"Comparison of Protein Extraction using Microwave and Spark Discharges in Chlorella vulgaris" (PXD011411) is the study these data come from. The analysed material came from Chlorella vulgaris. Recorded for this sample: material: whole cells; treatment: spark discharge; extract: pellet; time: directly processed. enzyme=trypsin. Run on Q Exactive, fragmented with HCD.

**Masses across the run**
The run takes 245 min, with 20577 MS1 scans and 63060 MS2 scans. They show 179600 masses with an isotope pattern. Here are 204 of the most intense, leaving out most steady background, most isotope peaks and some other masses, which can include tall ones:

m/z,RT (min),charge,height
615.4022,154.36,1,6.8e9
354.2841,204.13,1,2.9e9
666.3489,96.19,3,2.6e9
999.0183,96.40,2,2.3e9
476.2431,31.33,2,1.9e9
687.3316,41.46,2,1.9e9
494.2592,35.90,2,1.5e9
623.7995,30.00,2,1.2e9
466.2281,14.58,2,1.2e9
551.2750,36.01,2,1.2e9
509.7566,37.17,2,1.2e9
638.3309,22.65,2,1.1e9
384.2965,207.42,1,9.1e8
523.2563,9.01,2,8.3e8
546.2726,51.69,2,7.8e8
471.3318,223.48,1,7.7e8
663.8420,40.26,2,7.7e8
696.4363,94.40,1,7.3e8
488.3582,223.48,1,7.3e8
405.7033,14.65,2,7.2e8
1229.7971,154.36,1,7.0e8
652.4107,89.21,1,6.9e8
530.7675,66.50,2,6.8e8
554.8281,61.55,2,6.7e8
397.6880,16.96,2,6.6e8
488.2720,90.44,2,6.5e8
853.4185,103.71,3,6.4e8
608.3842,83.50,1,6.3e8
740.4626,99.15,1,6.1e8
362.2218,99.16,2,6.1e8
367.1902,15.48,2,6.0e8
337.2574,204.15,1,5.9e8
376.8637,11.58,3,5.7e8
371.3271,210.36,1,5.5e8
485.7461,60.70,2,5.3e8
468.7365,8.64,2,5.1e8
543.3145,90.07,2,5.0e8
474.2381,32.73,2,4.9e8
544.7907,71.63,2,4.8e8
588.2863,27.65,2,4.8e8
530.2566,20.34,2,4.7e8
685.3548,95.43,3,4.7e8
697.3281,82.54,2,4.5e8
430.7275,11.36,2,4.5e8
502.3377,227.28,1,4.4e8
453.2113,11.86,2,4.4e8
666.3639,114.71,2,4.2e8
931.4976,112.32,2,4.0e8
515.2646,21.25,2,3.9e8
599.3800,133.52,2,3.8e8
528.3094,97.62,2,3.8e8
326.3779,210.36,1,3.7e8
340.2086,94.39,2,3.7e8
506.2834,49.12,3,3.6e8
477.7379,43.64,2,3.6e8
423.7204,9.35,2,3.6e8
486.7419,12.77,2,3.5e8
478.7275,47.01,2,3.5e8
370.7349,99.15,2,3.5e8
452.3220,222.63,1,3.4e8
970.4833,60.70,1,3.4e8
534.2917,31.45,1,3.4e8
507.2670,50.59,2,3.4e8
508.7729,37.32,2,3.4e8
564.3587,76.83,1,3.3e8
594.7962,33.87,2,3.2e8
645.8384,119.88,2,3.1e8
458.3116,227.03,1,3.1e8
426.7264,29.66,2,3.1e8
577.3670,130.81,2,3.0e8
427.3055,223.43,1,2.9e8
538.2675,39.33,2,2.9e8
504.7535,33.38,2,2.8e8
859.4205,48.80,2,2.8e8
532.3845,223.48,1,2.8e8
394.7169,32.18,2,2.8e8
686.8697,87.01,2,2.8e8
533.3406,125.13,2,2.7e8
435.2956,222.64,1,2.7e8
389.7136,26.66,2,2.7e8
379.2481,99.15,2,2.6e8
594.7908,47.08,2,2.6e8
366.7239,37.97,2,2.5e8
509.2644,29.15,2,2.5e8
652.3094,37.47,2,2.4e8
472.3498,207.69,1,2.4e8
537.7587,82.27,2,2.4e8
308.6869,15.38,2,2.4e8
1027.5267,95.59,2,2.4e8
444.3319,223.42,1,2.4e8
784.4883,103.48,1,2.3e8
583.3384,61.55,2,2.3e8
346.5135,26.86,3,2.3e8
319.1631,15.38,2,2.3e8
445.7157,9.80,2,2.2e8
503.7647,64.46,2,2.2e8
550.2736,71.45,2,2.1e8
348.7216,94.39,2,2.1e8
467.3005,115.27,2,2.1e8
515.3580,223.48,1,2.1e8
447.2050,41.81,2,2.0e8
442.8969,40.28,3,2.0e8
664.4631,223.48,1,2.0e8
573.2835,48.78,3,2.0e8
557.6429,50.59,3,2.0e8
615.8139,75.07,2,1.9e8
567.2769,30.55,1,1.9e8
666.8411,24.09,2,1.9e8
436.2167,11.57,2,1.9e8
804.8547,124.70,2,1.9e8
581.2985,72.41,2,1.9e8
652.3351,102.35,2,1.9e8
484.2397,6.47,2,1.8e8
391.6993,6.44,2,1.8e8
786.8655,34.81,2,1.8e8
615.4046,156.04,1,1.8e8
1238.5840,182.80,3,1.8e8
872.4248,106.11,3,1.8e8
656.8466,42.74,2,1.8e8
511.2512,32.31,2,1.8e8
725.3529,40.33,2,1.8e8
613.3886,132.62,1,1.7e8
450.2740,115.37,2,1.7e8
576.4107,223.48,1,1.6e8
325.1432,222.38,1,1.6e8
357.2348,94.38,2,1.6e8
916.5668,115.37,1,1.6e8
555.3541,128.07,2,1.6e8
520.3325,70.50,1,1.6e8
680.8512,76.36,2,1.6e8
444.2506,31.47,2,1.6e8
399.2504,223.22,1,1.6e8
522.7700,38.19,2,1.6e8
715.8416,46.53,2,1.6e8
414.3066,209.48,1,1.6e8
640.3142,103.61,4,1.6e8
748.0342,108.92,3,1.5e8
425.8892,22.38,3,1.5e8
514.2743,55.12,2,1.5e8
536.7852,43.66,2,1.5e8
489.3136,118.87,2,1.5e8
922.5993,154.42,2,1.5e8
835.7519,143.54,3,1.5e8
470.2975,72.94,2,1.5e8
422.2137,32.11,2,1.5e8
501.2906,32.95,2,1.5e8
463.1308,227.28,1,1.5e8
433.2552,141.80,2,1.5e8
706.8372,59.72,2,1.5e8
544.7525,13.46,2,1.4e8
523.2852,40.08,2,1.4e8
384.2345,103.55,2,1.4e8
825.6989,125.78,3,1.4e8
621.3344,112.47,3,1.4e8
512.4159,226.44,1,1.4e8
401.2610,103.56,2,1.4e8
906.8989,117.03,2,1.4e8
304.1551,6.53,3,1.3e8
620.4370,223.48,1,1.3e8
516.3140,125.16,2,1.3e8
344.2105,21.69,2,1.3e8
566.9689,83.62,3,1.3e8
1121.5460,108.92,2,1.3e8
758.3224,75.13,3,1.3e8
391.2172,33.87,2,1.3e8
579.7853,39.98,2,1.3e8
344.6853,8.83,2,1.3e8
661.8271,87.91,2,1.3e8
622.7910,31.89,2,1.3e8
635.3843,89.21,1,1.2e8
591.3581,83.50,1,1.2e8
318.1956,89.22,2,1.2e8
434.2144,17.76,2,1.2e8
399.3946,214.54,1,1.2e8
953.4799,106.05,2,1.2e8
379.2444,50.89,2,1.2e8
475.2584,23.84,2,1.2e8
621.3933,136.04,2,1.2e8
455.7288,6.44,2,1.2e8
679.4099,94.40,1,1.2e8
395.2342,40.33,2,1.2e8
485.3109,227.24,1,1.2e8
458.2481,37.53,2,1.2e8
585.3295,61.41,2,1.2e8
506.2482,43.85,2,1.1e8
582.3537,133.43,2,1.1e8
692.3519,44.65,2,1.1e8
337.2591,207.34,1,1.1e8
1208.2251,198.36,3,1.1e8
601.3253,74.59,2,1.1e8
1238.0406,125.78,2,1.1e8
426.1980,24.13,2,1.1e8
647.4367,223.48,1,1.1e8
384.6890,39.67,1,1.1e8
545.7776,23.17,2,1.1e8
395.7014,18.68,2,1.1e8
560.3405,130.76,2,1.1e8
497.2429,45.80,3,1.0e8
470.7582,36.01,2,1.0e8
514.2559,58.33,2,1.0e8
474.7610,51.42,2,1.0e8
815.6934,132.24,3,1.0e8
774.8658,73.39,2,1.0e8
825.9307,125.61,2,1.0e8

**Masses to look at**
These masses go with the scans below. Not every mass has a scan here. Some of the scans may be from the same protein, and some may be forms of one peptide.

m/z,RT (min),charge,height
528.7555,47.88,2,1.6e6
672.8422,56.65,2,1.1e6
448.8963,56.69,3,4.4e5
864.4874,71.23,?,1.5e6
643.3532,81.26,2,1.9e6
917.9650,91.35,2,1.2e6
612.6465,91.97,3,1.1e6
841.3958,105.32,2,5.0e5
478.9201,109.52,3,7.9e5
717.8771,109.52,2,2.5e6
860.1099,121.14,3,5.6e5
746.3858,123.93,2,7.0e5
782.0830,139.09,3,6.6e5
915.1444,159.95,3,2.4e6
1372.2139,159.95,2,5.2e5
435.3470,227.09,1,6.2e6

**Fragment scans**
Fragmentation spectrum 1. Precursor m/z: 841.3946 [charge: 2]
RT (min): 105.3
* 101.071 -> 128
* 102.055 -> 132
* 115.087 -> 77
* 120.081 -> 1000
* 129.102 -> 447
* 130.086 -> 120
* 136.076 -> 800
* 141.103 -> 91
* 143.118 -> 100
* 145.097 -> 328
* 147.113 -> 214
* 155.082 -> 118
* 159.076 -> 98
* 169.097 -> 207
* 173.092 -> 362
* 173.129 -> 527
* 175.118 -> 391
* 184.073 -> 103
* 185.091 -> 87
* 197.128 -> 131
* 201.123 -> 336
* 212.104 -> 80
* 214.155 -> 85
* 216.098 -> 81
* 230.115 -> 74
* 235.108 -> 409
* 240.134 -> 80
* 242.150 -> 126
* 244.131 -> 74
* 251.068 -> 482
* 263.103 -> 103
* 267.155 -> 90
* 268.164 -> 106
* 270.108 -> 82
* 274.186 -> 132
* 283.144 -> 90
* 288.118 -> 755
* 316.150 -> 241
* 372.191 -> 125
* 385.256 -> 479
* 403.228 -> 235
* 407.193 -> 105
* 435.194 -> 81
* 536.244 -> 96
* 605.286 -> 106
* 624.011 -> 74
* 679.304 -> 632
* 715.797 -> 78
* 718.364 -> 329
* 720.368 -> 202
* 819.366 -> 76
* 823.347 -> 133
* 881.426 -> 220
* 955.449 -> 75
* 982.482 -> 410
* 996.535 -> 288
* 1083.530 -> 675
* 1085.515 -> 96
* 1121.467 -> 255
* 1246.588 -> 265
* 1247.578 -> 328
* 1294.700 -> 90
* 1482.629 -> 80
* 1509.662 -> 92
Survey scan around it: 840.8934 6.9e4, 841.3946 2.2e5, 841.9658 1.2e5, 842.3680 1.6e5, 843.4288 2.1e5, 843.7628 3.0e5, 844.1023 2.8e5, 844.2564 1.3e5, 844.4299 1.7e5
Ions assigned: 175.118 = y1 +R, 274.186 = y2 +V, 403.228 = y3 +E, 605.286 = y5 +SD, 718.364 = y6 +L, 881.426 = y7 +Y, 982.482 = y8 +T, 1083.530 = y9 +T, 1246.588 = y10 +Y, 173.092 = b2 +TA, 288.118 = b3 +D, 155.082 = b2-H2O, 270.108 = b3-H2O, 145.097 = a2, 173.129 = internal LS-CO, 201.123 = internal LS, 235.108 = internal DF-CO, 263.103 = internal DF, 316.150 = internal LSD, 102.055 = imm E, 120.081 = imm F, 136.076 = imm Y
Best candidate: TADFYTTYLSDEVR selected as M+1
P(correct): 0.99
From: Plastid lipid-associated protein/fibrillin conserved domain-containing protein (D9Q98_010128, A0A9D4TN52)

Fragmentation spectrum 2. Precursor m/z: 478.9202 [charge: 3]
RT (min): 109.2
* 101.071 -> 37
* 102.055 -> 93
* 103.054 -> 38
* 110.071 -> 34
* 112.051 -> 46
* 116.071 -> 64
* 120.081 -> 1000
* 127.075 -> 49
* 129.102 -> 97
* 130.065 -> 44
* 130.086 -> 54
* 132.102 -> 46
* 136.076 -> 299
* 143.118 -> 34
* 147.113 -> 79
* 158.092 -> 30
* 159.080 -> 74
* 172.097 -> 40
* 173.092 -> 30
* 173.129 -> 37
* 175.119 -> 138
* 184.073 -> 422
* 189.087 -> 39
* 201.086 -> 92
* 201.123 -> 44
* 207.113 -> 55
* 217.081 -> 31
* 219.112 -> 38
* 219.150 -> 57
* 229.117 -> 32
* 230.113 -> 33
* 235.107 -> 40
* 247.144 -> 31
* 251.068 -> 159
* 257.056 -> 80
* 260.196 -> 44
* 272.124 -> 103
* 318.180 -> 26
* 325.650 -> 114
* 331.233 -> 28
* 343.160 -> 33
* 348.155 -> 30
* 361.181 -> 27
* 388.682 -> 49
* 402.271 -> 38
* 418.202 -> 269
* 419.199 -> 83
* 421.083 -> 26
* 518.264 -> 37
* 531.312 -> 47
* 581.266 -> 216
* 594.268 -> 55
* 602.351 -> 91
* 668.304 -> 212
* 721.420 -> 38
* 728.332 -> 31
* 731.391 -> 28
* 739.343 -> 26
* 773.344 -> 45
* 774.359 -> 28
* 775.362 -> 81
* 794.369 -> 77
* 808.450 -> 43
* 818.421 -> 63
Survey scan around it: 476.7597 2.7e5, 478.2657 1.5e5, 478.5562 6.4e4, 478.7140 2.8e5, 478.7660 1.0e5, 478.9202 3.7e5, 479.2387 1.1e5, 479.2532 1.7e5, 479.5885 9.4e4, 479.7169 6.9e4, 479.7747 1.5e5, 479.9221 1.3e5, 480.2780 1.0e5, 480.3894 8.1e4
Ions assigned: 147.113 = y1 +K, 260.196 = y2 +L, 331.233 = y3 +A, 402.271 = y4 +A, 531.312 = y5 +E, 602.351 = y6 +A, 731.391 = y7 +E, 818.421 = y8 +S, 247.144 = b2 +VF, 318.180 = b3 +A, 518.264 = b5 +EA, 129.102 = y1-H2O, 130.086 = y1-NH3, 219.150 = a2, 272.124 = internal AEA, 343.160 = internal AEAA, 348.155 = internal FAE, 102.055 = imm E, 120.081 = imm F
Best candidate: VFAEAVSEAEAALK
P(correct): 0.99
From: Rhodanese domain-containing protein (D9Q98_001327, A0A9D4TZV5)

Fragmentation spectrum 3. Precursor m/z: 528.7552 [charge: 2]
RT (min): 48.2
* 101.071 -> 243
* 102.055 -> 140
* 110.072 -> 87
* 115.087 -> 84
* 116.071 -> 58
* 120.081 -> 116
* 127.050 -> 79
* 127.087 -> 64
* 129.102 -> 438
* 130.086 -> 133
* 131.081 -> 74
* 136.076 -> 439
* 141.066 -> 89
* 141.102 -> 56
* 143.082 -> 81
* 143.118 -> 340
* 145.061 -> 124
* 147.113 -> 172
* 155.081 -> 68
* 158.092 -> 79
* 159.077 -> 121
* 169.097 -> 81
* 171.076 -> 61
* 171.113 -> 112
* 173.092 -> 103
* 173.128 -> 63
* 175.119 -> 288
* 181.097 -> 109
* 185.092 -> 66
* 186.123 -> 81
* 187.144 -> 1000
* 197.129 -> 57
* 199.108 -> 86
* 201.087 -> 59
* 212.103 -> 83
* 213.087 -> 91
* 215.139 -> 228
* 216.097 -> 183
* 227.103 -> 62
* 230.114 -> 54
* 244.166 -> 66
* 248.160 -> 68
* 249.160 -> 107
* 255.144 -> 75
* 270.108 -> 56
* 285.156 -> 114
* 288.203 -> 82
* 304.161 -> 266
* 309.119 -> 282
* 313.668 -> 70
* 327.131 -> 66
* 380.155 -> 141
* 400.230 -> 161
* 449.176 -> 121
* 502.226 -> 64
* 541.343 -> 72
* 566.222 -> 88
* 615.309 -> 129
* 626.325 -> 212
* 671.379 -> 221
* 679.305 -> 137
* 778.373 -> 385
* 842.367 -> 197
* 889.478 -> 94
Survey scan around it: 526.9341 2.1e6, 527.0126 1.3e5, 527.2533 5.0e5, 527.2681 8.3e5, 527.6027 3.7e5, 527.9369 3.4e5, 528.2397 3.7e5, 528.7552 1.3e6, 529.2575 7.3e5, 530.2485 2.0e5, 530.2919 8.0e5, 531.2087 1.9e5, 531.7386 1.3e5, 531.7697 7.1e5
Ions assigned: 175.119 = y1 +R, 304.161 = y2 +E, 566.222 = y4 +M[+15.9949]D, 679.305 = y5 +L, 842.367 = y6 +Y, 215.139 = b2 +TL, 158.092 = y1-NH3, 502.226 = y4-CH4SO, 615.309 = y5-CH4SO, 778.373 = y6-CH4SO, 197.129 = b2-H2O, 187.144 = a2, 102.055 = imm E, 136.076 = imm Y
Best candidate: TLYLM[+15.9949]DER
P(correct): 0.85
From: Rhodanese domain-containing protein (D9Q98_001327, A0A9D4TZV5)

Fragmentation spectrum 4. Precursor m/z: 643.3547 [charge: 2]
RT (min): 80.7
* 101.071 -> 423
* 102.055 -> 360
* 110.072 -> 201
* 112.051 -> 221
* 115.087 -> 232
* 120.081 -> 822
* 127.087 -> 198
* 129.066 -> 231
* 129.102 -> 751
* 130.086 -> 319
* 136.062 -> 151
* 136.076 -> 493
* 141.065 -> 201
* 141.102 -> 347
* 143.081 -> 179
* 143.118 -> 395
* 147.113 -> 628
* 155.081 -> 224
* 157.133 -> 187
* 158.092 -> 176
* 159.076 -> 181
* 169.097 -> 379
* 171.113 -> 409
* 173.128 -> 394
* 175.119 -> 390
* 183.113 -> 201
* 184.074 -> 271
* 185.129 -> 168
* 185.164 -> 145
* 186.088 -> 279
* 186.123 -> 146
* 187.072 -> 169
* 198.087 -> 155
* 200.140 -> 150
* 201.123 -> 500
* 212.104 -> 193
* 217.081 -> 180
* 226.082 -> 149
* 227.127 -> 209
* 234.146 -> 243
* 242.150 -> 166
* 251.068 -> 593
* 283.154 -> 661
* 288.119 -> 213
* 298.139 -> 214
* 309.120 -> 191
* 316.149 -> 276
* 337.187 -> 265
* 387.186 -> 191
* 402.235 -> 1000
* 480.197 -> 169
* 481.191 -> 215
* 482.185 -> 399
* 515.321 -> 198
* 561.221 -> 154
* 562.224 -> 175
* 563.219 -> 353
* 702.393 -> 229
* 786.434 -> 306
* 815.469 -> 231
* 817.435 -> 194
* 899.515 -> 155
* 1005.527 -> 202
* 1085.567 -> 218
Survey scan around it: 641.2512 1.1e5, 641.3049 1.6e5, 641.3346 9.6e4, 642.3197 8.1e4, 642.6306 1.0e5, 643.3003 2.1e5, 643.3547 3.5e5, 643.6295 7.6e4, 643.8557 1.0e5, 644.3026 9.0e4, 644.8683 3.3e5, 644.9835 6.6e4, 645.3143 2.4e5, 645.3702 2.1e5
Ions assigned: 147.113 = y1 +K, 234.146 = y2 +S, 402.235 = y4 +PA, 515.321 = y5 +L, 786.434 = y8 +DGV, 899.515 = y9 +L, 1085.567 = y11 +DA, 201.123 = b2 +VT, 316.149 = b3 +D, 387.186 = b4 +A, 129.102 = y1-H2O, 130.086 = y1-NH3, 183.113 = b2-H2O, 298.139 = b3-H2O, 173.128 = a2, 288.119 = internal TDA
Best candidate: VTDALDGVLPASK
P(correct): 0.99
From: Uncharacterized protein (D9Q98_008999, A0A9D4TGX7)

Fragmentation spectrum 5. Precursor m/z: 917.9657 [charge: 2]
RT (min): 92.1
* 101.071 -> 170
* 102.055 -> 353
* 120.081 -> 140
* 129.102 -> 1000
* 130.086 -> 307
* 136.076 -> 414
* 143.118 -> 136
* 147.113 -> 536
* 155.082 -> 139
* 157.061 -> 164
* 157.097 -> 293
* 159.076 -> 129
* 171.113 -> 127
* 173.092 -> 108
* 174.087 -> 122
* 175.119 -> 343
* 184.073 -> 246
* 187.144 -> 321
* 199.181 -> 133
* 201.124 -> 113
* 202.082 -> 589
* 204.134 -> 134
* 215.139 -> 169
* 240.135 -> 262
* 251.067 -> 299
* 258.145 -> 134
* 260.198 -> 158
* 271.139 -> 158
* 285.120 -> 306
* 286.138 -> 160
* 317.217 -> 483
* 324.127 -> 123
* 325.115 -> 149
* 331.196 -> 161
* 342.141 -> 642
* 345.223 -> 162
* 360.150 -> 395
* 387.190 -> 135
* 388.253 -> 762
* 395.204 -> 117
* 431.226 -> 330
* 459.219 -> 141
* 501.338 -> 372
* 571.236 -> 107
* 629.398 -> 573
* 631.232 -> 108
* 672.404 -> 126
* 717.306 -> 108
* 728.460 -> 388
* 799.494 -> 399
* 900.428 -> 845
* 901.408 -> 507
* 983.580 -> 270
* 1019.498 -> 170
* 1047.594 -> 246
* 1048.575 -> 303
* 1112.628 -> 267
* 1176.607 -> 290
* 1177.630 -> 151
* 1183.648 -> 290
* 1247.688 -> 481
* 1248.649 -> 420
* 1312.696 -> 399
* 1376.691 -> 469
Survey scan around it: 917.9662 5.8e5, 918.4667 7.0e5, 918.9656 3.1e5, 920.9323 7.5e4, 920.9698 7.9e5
Ions assigned: 147.113 = y1 +K, 260.198 = y2 +L, 317.217 = y3 +G, 388.253 = y4 +A, 501.338 = y5 +I, 629.398 = y6 +Q, 728.460 = y7 +V, 799.494 = y8 +A, 1047.594 = y10 +M[+15.9949]T, 1176.607 = y11 +E, 1376.691 = y13 +EA, 202.082 = b2 +NS, 360.150 = b4 +TG, 459.219 = b5 +V, 129.102 = y1-H2O, 130.086 = y1-NH3, 983.580 = y10-CH4SO, 1112.628 = y11-CH4SO, 184.073 = b2-H2O, 285.120 = b3-H2O, 342.141 = b4-H2O, 571.236 = b6-NH3, 174.087 = a2, 431.226 = a5, 143.118 = internal AV-CO, 155.082 = internal TA-H2O, 157.097 = internal GV, 159.076 = internal TG, 171.113 = internal AV, 173.092 = internal TA, 240.135 = internal TGV-H2O, 258.145 = internal TGV, 286.138 = internal GVE, 101.071 = imm Q, 102.055 = imm E
Best candidate: NSTGVEAEM[+15.9949]TAVQIAGLK
P(correct): 0.99
From: Rhodanese domain-containing protein (D9Q98_001327, A0A9D4TZV5)

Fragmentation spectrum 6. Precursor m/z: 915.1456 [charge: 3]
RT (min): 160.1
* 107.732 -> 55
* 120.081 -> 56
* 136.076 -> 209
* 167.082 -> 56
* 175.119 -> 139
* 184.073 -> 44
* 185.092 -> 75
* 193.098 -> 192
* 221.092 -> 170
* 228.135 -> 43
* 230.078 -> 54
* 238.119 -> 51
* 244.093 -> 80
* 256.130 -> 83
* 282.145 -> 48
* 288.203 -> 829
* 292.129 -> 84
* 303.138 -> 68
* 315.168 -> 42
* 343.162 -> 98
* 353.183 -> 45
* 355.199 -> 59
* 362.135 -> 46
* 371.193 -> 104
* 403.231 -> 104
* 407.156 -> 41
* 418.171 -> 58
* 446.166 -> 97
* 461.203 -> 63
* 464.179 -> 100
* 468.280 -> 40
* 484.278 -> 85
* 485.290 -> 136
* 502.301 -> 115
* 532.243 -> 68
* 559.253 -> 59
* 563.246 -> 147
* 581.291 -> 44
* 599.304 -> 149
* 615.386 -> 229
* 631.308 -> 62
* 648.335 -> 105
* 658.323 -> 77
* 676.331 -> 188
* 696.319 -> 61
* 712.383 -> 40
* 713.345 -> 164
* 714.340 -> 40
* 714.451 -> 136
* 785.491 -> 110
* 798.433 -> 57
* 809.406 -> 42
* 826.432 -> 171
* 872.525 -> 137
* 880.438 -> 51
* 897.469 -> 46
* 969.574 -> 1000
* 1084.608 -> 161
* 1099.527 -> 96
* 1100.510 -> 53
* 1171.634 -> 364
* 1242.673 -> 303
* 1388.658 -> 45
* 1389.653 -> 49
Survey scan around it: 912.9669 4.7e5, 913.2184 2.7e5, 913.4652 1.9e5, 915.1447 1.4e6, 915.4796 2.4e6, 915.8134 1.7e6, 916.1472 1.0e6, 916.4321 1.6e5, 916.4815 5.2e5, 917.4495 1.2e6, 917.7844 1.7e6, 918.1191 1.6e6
Ions assigned: 175.119 = y1 +R, 288.203 = y2 +I, 403.231 = y3 +D, 502.301 = y4 +V, 615.386 = y5 +L, 714.451 = y6 +V, 785.491 = y7 +A, 872.525 = y8 +S, 969.574 = y9 +P, 485.290 = y9 2+, 1084.608 = y10 +D, 1171.634 = y11 +S, 1242.673 = y12 +A, 221.092 = b2 +GY, 292.129 = b3 +A, 464.179 = b5 +GD, 563.246 = b6 +V, 676.331 = b7 +L, 1388.658 = b14, 446.166 = b5-H2O, 658.323 = b7-H2O, 193.098 = a2, 648.335 = a7, 167.082 = internal PS-H2O, 185.092 = internal PS, 228.135 = internal NL, 230.078 = internal DN, 238.119 = internal PSA-H2O, 244.093 = internal AGD, 256.130 = internal PSA, 343.162 = internal LDN, 355.199 = internal PSAV, 371.193 = internal PTTA, 407.156 = internal YAGD, 468.280 = internal PSAVL, 484.278 = internal PTTAL, 599.304 = internal PTTALD, 136.076 = imm Y, 1389.653 = b14 M+1
Best candidate: GYAGDVLPTTALDNLASDPSAVLVDIR
P(correct): 0.99
From: Rhodanese domain-containing protein (D9Q98_001327, A0A9D4TZV5)

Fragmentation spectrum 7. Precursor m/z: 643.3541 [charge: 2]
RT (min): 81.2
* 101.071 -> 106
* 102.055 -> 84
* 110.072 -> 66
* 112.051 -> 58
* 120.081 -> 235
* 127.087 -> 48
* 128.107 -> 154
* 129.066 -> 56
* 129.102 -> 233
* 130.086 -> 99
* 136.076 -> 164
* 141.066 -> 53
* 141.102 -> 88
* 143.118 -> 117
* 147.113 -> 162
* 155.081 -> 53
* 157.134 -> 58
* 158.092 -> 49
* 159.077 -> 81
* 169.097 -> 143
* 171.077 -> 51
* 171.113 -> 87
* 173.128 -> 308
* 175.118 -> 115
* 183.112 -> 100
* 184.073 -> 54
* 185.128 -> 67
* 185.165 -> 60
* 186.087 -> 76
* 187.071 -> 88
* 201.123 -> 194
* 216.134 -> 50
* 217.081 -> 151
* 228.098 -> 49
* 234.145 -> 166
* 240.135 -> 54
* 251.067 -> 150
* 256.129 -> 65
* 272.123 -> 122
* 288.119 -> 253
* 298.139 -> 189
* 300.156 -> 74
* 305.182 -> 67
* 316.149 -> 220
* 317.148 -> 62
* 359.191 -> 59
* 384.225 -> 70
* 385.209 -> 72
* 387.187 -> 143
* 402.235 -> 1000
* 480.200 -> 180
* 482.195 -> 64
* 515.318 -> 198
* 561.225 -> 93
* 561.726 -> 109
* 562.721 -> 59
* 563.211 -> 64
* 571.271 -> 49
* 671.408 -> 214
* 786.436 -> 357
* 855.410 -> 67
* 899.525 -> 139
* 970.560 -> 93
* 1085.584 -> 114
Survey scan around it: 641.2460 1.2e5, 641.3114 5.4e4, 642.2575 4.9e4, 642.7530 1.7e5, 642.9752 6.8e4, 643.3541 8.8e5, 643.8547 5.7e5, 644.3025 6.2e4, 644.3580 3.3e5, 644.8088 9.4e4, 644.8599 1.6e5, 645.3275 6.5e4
The same precursor as scan 4. Shared peaks include scan 4's b4, y1, y2, y4, y5, y8, y9 and y11.
Ions assigned: 147.113 = y1 +K, 234.145 = y2 +S, 305.182 = y3 +A, 402.235 = y4 +P, 515.318 = y5 +L, 671.408 = y7 +GV, 786.436 = y8 +D, 899.525 = y9 +L, 970.560 = y10 +A, 1085.584 = y11 +D, 201.123 = b2 +VT, 316.149 = b3 +D, 387.187 = b4 +A, 129.102 = y1-H2O, 130.086 = y1-NH3, 216.134 = y2-H2O, 384.225 = y4-H2O, 385.209 = y4-NH3, 183.112 = b2-H2O, 298.139 = b3-H2O, 173.128 = a2, 359.191 = a4, 141.066 = internal AS-H2O, 141.102 = internal PA-CO, 157.134 = internal AL-CO, 159.077 = internal AS, 169.097 = internal PA, 185.128 = internal AL, 187.071 = internal DA, 217.081 = internal TD, 256.129 = internal PAS, 272.123 = internal DGV, 288.119 = internal TDA, 300.156 = internal DAL
Best candidate: VTDALDGVLPASK
P(correct): 0.99
From: Uncharacterized protein (D9Q98_008999, A0A9D4TGX7)

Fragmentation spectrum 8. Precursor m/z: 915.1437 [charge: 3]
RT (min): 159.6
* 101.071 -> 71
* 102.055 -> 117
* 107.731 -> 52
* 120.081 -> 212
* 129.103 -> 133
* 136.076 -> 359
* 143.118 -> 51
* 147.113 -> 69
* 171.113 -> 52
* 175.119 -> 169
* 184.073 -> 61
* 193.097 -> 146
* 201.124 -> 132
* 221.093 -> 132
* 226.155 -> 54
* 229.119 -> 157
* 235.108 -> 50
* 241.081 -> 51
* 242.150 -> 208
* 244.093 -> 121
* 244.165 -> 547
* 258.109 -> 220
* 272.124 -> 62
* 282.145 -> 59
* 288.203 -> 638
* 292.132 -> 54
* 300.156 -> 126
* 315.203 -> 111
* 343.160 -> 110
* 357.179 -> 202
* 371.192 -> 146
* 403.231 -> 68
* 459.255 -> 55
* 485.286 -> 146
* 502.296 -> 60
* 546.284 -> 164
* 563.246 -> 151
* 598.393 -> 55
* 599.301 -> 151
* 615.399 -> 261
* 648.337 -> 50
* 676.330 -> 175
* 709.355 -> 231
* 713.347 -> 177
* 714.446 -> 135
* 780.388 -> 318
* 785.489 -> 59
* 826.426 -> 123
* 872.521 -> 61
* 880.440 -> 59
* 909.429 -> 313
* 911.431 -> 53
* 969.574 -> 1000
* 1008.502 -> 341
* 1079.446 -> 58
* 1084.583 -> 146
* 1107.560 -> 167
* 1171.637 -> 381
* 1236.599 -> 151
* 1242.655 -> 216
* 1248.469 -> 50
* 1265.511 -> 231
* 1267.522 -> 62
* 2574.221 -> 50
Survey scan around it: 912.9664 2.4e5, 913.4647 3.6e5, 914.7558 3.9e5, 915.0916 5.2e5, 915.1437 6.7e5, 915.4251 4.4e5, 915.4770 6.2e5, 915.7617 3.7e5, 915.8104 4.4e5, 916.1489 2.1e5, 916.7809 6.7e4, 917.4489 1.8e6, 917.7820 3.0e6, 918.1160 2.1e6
Same precursor as scan 6. Shared peaks include scan 6's y3, y4, y6, y7, y8, y9, y9 2+ and y11.
Ions assigned: 175.119 = y1 +R, 288.203 = y2 +I, 403.231 = y3 +D, 502.296 = y4 +V, 714.446 = y6 +VL, 785.489 = y7 +A, 872.521 = y8 +S, 969.574 = y9 +P, 485.286 = y9 2+, 1171.637 = y11 +SD, 221.093 = b2 +GY, 292.132 = b3 +A, 563.246 = b6 +GDV, 676.330 = b7 +L, 193.097 = a2, 648.337 = a7, 244.093 = internal AGD, 272.124 = internal GDV, 282.145 = internal PTT-H2O, 300.156 = internal PTT, 343.160 = internal LDN, 371.192 = internal PTTA, 599.301 = internal PTTALD, 136.076 = imm Y
Best candidate: GYAGDVLPTTALDNLASDPSAVLVDIR
P(correct): 0.99
From: Rhodanese domain-containing protein (D9Q98_001327, A0A9D4TZV5)

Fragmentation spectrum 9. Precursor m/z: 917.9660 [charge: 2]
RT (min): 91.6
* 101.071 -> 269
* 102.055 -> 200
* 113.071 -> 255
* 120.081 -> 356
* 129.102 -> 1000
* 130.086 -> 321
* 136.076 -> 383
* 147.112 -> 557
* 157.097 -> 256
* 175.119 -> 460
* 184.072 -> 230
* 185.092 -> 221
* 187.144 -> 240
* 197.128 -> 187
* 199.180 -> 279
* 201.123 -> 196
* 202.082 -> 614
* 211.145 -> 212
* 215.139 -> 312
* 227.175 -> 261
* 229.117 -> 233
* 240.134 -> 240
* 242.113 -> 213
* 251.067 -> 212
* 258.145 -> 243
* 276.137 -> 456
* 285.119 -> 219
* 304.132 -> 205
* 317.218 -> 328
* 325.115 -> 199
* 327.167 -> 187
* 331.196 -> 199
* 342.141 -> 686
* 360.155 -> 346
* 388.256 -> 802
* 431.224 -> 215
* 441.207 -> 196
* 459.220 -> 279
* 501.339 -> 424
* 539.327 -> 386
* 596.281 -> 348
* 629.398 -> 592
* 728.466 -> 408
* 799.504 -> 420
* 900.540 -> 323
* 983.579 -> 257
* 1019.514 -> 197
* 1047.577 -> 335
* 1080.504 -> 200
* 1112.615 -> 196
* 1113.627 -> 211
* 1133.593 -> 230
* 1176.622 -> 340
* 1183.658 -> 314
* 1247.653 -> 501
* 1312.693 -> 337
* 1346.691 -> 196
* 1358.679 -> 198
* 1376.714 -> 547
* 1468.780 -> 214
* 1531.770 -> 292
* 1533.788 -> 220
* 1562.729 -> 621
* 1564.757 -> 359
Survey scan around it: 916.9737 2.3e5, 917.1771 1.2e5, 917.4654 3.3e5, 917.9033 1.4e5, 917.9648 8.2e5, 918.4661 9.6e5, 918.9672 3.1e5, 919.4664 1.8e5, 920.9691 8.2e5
Same precursor as scan 5. Shared peaks include scan 5's y4, y5, y6, y7, y8, y10, y11 and y13.
Ions assigned: 147.112 = y1 +K, 317.218 = y3 +GL, 388.256 = y4 +A, 501.339 = y5 +I, 629.398 = y6 +Q, 728.466 = y7 +V, 799.504 = y8 +A, 1047.577 = y10 +M[+15.9949]T, 1176.622 = y11 +E, 1376.714 = y13 +EA, 202.082 = b2 +NS, 360.155 = b4 +TG, 459.220 = b5 +V, 129.102 = y1-H2O, 130.086 = y1-NH3, 184.072 = b2-H2O, 285.119 = b3-H2O, 342.141 = b4-H2O, 441.207 = b5-H2O, 431.224 = a5, 157.097 = internal GV, 201.123 = internal VE-CO, 229.117 = internal VE, 240.134 = internal TGV-H2O, 258.145 = internal TGV, 101.071 = imm Q, 102.055 = imm E
Best candidate: NSTGVEAEM[+15.9949]TAVQIAGLK
P(correct): 0.99
From: Rhodanese domain-containing protein (D9Q98_001327, A0A9D4TZV5)

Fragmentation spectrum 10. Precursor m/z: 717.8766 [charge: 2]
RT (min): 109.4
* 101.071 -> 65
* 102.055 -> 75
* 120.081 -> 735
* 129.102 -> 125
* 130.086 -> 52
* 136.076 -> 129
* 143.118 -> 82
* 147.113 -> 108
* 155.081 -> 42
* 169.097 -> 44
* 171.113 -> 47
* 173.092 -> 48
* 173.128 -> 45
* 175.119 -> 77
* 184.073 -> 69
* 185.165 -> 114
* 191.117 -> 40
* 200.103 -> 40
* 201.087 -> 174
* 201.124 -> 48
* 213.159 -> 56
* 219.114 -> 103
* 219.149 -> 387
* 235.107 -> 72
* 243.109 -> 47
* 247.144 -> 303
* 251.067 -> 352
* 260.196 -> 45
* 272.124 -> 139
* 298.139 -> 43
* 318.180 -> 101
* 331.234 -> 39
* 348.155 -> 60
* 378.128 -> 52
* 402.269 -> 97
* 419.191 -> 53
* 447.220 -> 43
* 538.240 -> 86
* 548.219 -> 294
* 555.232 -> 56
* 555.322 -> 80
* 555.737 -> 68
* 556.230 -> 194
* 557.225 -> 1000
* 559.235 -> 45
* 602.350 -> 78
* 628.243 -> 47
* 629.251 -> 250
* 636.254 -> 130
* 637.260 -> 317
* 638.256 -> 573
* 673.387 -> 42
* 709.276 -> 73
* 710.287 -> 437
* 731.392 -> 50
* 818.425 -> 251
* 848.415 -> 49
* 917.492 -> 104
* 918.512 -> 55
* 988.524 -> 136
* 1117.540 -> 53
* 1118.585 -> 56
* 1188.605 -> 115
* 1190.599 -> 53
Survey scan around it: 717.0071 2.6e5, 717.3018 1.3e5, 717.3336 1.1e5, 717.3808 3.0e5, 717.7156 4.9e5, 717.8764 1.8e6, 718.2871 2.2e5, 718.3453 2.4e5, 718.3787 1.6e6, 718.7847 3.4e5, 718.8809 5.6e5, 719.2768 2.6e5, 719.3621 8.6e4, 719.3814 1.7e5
The same neutral mass as scan 2, at another charge and at about the same time. Recurring here: that scan's b3, y1, y2, y3, y4, y6, y7 and y8.
Ions assigned: 147.113 = y1 +K, 260.196 = y2 +L, 331.234 = y3 +A, 402.269 = y4 +A, 602.350 = y6 +AE, 731.392 = y7 +E, 818.425 = y8 +S, 917.492 = y9 +V, 988.524 = y10 +A, 1188.605 = y12 +AE, 247.144 = b2 +VF, 318.180 = b3 +A, 447.220 = b4 +E, 129.102 = y1-H2O, 130.086 = y1-NH3, 219.149 = a2, 272.124 = internal AEA, 348.155 = internal FAE, 419.191 = internal FAEA, 102.055 = imm E, 120.081 = imm F
Best candidate: VFAEAVSEAEAALK
P(correct): 0.99
From: Rhodanese domain-containing protein (D9Q98_001327, A0A9D4TZV5)

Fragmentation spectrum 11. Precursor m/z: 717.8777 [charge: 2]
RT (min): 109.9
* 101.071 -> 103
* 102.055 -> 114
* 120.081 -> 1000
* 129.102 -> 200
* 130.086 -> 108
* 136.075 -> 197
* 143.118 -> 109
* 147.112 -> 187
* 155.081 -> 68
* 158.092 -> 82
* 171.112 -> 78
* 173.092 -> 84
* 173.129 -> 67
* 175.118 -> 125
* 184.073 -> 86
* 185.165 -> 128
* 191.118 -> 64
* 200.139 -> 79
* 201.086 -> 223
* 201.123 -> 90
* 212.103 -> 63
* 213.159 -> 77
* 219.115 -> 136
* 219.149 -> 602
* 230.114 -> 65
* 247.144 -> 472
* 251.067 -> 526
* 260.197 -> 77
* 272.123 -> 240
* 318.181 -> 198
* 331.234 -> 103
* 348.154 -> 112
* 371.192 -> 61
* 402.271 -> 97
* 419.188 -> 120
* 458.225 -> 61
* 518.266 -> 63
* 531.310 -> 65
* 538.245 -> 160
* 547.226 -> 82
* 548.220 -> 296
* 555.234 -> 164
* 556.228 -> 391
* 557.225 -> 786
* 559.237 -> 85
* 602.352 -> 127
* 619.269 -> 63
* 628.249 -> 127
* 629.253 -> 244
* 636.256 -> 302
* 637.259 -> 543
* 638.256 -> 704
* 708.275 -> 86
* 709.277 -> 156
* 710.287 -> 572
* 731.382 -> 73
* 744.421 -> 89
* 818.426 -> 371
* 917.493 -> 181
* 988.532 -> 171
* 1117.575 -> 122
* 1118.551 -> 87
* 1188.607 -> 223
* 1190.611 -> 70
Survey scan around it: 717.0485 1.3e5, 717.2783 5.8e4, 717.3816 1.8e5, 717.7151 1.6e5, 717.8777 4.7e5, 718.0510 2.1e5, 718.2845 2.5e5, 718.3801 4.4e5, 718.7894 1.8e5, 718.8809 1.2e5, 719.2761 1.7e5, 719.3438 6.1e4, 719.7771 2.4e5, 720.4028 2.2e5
The same neutral mass as scan 2, at another charge. The peaks in common include scan 2's y1, y2, y3, y4, y5, y6, y7 and y8.
Ions assigned: 147.112 = y1 +K, 260.197 = y2 +L, 331.234 = y3 +A, 402.271 = y4 +A, 531.310 = y5 +E, 602.352 = y6 +A, 731.382 = y7 +E, 818.426 = y8 +S, 917.493 = y9 +V, 988.532 = y10 +A, 1117.575 = y11 +E, 1188.607 = y12 +A, 247.144 = b2 +VF, 318.181 = b3 +A, 518.266 = b5 +EA, 129.102 = y1-H2O, 130.086 = y1-NH3, 219.149 = a2, 272.123 = internal AEA, 348.154 = internal FAE, 371.192 = internal AEAV, 102.055 = imm E, 120.081 = imm F
Best candidate: VFAEAVSEAEAALK
P(correct): 0.99
From: Rhodanese domain-containing protein (D9Q98_001327, A0A9D4TZV5)

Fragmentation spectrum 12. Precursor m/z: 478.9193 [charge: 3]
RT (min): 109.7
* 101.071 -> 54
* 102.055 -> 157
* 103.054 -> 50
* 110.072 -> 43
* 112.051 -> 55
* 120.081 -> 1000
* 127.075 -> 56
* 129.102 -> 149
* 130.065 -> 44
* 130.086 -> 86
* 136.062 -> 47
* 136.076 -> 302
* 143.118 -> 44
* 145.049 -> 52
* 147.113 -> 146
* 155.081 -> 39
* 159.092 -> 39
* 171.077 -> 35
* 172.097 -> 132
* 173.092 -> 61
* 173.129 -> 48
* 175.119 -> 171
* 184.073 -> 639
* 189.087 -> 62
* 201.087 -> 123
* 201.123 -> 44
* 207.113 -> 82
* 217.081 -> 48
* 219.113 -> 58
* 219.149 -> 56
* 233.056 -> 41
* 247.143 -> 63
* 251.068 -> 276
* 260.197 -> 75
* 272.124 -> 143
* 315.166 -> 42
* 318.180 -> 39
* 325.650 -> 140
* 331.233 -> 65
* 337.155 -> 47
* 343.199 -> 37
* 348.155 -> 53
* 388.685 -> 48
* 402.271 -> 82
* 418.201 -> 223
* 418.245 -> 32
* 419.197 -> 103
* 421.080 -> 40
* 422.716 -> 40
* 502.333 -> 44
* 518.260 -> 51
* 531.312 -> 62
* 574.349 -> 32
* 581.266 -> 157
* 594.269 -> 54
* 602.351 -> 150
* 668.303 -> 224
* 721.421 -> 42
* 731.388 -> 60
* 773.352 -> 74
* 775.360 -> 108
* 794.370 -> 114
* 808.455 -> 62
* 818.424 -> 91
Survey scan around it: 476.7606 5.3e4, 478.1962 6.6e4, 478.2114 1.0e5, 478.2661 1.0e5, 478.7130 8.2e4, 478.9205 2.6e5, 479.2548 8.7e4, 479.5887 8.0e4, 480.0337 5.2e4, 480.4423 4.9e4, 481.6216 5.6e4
The same neutral mass as scan 10, in a different charge state and at about the same time. The peaks in common include scan 10's b3, y1, y2, y3, y4, y6, y7 and y8.
Ions assigned: 147.113 = y1 +K, 260.197 = y2 +L, 331.233 = y3 +A, 402.271 = y4 +A, 531.312 = y5 +E, 602.351 = y6 +A, 731.388 = y7 +E, 818.424 = y8 +S, 247.143 = b2 +VF, 318.180 = b3 +A, 518.260 = b5 +EA, 129.102 = y1-H2O, 130.086 = y1-NH3, 219.149 = a2, 272.124 = internal AEA, 348.155 = internal FAE, 102.055 = imm E, 120.081 = imm F
Best candidate: VFAEAVSEAEAALK
P(correct): 0.99
From: Rhodanese domain-containing protein (D9Q98_001327, A0A9D4TZV5)

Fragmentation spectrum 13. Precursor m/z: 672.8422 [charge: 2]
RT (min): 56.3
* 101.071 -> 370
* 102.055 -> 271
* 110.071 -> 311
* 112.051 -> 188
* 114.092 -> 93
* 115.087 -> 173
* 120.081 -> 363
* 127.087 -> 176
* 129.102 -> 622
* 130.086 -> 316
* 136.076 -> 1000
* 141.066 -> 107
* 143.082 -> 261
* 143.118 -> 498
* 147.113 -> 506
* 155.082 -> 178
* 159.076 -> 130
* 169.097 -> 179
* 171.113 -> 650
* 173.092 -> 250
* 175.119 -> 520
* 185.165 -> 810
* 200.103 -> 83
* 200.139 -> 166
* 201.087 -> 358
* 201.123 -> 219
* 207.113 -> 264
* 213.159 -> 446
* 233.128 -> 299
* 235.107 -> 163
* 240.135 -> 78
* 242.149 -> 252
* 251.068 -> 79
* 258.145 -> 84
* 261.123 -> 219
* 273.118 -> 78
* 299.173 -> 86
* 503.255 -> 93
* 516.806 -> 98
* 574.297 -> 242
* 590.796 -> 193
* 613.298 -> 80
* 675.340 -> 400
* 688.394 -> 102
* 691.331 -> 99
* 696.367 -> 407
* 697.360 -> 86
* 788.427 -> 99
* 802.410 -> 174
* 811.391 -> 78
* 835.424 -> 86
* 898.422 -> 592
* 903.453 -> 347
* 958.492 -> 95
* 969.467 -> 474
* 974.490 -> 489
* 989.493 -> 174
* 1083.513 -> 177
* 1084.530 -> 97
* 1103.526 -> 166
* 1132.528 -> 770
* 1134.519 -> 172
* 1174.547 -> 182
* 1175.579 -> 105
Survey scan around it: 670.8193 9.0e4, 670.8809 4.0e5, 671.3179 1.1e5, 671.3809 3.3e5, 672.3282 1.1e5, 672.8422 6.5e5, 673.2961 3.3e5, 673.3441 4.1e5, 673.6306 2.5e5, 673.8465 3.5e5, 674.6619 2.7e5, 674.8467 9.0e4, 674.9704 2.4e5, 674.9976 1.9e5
Ions assigned: 175.119 = y1 +R, 696.367 = y6, 811.391 = y7 +D, 898.422 = y8 +S, 969.467 = y9 +A, 1132.528 = y10 +Y, 213.159 = b2 +LV, 185.165 = a2, 136.076 = imm Y
Best candidate: LVYASDGTYVTR
P(correct): 0.95
From: Plastid lipid-associated protein/fibrillin conserved domain-containing protein (D9Q98_010128, A0A9D4TN52)

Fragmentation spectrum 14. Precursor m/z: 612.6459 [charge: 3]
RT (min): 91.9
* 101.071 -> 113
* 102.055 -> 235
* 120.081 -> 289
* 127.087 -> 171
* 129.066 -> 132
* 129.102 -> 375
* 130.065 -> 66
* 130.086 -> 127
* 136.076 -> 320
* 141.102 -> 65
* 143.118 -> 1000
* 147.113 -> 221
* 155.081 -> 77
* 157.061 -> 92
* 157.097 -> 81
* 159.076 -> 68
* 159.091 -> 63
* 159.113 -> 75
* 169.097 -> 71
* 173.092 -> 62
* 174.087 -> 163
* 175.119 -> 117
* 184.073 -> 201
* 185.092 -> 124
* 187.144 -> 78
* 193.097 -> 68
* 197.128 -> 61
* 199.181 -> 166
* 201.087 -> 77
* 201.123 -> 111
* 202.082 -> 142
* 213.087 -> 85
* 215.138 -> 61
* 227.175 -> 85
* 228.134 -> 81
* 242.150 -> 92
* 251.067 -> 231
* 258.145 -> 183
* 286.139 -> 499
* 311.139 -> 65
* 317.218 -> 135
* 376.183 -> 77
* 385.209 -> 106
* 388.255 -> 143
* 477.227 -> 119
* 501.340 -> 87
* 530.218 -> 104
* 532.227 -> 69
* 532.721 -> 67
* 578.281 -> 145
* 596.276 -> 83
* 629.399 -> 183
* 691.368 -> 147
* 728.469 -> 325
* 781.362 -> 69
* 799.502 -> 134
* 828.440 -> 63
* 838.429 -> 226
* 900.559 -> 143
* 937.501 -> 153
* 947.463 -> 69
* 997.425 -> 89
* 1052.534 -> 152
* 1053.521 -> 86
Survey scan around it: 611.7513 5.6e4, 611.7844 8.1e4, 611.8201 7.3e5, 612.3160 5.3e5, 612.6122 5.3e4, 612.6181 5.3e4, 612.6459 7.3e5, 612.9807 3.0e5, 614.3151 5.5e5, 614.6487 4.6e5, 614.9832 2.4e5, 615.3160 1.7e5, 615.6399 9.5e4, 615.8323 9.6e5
Ions assigned: 147.113 = y1 +K, 317.218 = y3 +GL, 159.113 = y3 2+, 388.255 = y4 +A, 501.340 = y5 +I, 629.399 = y6 +Q, 728.469 = y7 +V, 799.502 = y8 +A, 900.559 = y9 +T, 202.082 = b2 +NS, 129.102 = y1-H2O, 130.086 = y1-NH3, 184.073 = b2-H2O, 174.087 = a2, 242.150 = internal IAG, 258.145 = internal TGV, 286.139 = internal GVE, 101.071 = imm Q, 102.055 = imm E
Best candidate: NSTGVEAEM[+15.9949]TAVQIAGLK selected as M+1
P(correct): 0.99
From: Rhodanese domain-containing protein (D9Q98_001327, A0A9D4TZV5)

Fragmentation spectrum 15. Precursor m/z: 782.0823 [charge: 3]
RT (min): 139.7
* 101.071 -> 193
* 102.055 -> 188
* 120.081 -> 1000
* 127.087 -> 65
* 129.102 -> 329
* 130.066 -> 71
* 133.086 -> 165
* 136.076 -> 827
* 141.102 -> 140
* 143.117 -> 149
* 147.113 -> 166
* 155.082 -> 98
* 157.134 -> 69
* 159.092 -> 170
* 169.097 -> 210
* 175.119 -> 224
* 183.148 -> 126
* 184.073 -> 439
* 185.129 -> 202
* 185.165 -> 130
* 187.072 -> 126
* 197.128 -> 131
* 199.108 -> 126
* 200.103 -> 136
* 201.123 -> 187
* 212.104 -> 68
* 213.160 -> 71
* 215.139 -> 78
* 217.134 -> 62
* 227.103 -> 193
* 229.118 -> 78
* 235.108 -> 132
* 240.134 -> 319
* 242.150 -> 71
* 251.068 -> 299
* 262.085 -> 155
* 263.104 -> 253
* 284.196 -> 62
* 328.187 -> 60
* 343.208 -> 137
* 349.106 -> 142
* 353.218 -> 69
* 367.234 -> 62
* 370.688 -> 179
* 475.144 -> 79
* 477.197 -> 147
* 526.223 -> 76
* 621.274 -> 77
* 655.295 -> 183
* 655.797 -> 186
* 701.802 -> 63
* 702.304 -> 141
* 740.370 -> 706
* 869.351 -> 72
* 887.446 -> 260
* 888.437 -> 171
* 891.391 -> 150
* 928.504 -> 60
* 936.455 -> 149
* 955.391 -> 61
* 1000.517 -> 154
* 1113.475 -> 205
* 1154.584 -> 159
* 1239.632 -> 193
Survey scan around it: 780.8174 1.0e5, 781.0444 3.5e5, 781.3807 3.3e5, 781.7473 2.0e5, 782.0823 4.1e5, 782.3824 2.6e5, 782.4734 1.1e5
Ions assigned: 175.119 = y1 +R, 343.208 = y3 +PA, 740.370 = y7, 370.688 = y7 2+, 887.446 = y8 +F, 1000.517 = y9 +I, 1239.632 = y12 +PAA, 185.129 = b2 +AL, 157.134 = a2, 240.134 = internal PAA, 353.218 = internal PAAI, 102.055 = imm E, 120.081 = imm F, 136.076 = imm Y
Best candidate: ALLTAVDSLGYPAAIFPGNEPAR selected as M+1
P(correct): 0.90
From: Plastid lipid-associated protein/fibrillin conserved domain-containing protein (D9Q98_010128, A0A9D4TN52)

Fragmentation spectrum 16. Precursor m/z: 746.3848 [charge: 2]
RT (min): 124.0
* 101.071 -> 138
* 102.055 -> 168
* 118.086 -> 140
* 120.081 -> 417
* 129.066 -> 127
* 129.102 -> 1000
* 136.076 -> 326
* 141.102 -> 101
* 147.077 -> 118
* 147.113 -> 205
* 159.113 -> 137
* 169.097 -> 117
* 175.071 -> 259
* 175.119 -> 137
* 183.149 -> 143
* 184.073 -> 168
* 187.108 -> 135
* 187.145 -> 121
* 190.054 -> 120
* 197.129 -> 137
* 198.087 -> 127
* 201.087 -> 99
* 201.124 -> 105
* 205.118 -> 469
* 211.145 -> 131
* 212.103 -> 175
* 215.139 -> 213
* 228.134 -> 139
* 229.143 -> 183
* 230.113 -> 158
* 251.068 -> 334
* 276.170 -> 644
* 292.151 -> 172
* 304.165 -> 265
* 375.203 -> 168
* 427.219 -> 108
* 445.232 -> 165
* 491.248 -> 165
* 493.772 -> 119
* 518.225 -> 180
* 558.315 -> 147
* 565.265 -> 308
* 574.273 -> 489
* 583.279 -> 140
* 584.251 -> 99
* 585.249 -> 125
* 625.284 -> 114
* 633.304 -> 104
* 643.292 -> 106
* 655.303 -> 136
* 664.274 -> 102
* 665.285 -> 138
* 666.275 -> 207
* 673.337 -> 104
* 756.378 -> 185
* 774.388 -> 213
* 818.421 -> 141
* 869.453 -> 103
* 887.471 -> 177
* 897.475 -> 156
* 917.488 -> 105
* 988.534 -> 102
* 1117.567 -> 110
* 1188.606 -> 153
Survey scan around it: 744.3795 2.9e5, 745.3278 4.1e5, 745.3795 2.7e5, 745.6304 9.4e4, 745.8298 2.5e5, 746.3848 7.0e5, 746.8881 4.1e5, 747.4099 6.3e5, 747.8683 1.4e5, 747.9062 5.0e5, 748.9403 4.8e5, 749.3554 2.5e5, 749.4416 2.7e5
Ions assigned: 147.113 = y1 +K, 818.421 = y8, 917.488 = y9 +V, 988.534 = y10 +A, 1117.567 = y11 +E, 1188.606 = y12 +A, 304.165 = b2 +[+57.0215]-VF, 375.203 = b3 +A, 129.102 = a1, 276.170 = a2, 102.055 = imm E, 120.081 = imm F
Best candidate: [+57.0215]-VFAEAVSEAEAALK
P(correct): 0.35
From: Rhodanese domain-containing protein (D9Q98_001327, A0A9D4TZV5), if the peptide is right

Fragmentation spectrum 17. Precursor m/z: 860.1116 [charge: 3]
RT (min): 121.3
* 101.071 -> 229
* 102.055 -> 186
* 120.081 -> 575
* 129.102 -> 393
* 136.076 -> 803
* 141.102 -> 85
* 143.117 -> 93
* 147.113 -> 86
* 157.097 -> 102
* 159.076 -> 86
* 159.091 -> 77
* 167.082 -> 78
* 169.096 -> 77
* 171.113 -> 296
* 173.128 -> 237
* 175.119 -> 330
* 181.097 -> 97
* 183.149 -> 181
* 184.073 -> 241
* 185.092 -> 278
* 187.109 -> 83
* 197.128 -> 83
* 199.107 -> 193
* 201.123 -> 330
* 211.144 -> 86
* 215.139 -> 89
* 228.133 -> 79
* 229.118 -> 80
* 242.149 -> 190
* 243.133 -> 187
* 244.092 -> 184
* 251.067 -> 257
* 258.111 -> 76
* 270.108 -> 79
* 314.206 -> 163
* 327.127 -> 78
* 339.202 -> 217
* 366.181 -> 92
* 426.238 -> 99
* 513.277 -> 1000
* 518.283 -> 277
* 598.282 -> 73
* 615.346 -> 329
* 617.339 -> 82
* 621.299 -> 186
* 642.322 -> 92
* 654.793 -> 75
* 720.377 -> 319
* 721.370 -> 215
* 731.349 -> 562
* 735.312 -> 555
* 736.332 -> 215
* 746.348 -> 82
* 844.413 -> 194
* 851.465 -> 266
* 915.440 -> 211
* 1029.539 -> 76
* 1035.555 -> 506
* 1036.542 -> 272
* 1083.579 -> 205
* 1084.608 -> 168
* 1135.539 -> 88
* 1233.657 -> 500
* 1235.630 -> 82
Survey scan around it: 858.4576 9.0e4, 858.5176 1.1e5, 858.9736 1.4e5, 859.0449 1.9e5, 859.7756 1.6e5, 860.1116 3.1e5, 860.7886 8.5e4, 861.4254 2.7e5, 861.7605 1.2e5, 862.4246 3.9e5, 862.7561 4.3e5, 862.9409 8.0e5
Ions assigned: 175.119 = y1 +R, 513.277 = y5, 851.465 = y8 +PLQ, 426.238 = y8 2+, 1035.555 = y10 +PS, 518.283 = y10 2+, 1233.657 = y12 +PT, 617.339 = y12 2+, 731.349 = b8, 339.202 = internal PLQ, 101.071 = imm Q, 102.055 = imm E
Best candidate: SGIDSSIAQLEAATPTPSPLQPPSGR selected as M+1
P(correct): 0.60
From: Plastid lipid-associated protein/fibrillin conserved domain-containing protein (D9Q98_010128, A0A9D4TN52), if the peptide is right

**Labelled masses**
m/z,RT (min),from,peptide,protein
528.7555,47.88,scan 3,TLYLM[+15.9949]DER,Rhodanese domain-containing protein (A0A9D4TZV5)
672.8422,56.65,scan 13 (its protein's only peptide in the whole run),LVYASDGTYVTR,Plastid lipid-associated protein/fibrillin conserved domain-containing protein (A0A9D4TN52) (rests on one peptide)
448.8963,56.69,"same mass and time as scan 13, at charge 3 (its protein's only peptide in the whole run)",LVYASDGTYVTR,Plastid lipid-associated protein/fibrillin conserved domain-containing protein (A0A9D4TN52) (rests on one peptide)
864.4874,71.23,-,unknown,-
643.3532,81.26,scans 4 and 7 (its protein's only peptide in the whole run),VTDALDGVLPASK,Uncharacterized protein (A0A9D4TGX7) (rests on one peptide)
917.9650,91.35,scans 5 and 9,NSTGVEAEM[+15.9949]TAVQIAGLK,Rhodanese domain-containing protein (A0A9D4TZV5)
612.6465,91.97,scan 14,NSTGVEAEM[+15.9949]TAVQIAGLK selected as M+1,Rhodanese domain-containing protein (A0A9D4TZV5)
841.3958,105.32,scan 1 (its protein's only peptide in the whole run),TADFYTTYLSDEVR selected as M+1,Plastid lipid-associated protein/fibrillin conserved domain-containing protein (A0A9D4TN52) (rests on one peptide)
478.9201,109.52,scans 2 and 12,VFAEAVSEAEAALK,Rhodanese domain-containing protein (A0A9D4TZV5)
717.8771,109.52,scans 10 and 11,VFAEAVSEAEAALK,Rhodanese domain-containing protein (A0A9D4TZV5)
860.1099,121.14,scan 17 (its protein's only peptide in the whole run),SGIDSSIAQLEAATPTPSPLQPPSGR selected as M+1 (uncertain),"Plastid lipid-associated protein/fibrillin conserved domain-containing protein (A0A9D4TN52), if the peptide is right (rests on one peptide)"
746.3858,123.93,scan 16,[+57.0215]-VFAEAVSEAEAALK (only a guess),"Rhodanese domain-containing protein (A0A9D4TZV5), if the peptide is right"
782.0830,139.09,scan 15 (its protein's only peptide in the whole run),ALLTAVDSLGYPAAIFPGNEPAR selected as M+1,Plastid lipid-associated protein/fibrillin conserved domain-containing protein (A0A9D4TN52) (rests on one peptide)
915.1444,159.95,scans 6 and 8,GYAGDVLPTTALDNLASDPSAVLVDIR,Rhodanese domain-containing protein (A0A9D4TZV5)
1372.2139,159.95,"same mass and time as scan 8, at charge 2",GYAGDVLPTTALDNLASDPSAVLVDIR,Rhodanese domain-containing protein (A0A9D4TZV5)
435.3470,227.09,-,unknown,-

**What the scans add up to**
- Scans 1, 13 and 15: 3 peptides of Plastid lipid-associated protein/fibrillin conserved domain-containing protein (D9Q98_010128, A0A9D4TN52). These scans cover residues 46-68, 101-112 and 213-226 of its 247 residues. Scan 17 may belong here too.
- Scans 2, 3, 5, 6, 8, 9, 10, 11, 12 and 14: 4 peptides of Rhodanese domain-containing protein (D9Q98_001327, A0A9D4TZV5). These scans cover residues 95-108, 232-258, 296-313 and 320-327 of its 393 residues. Scan 16 may belong here too.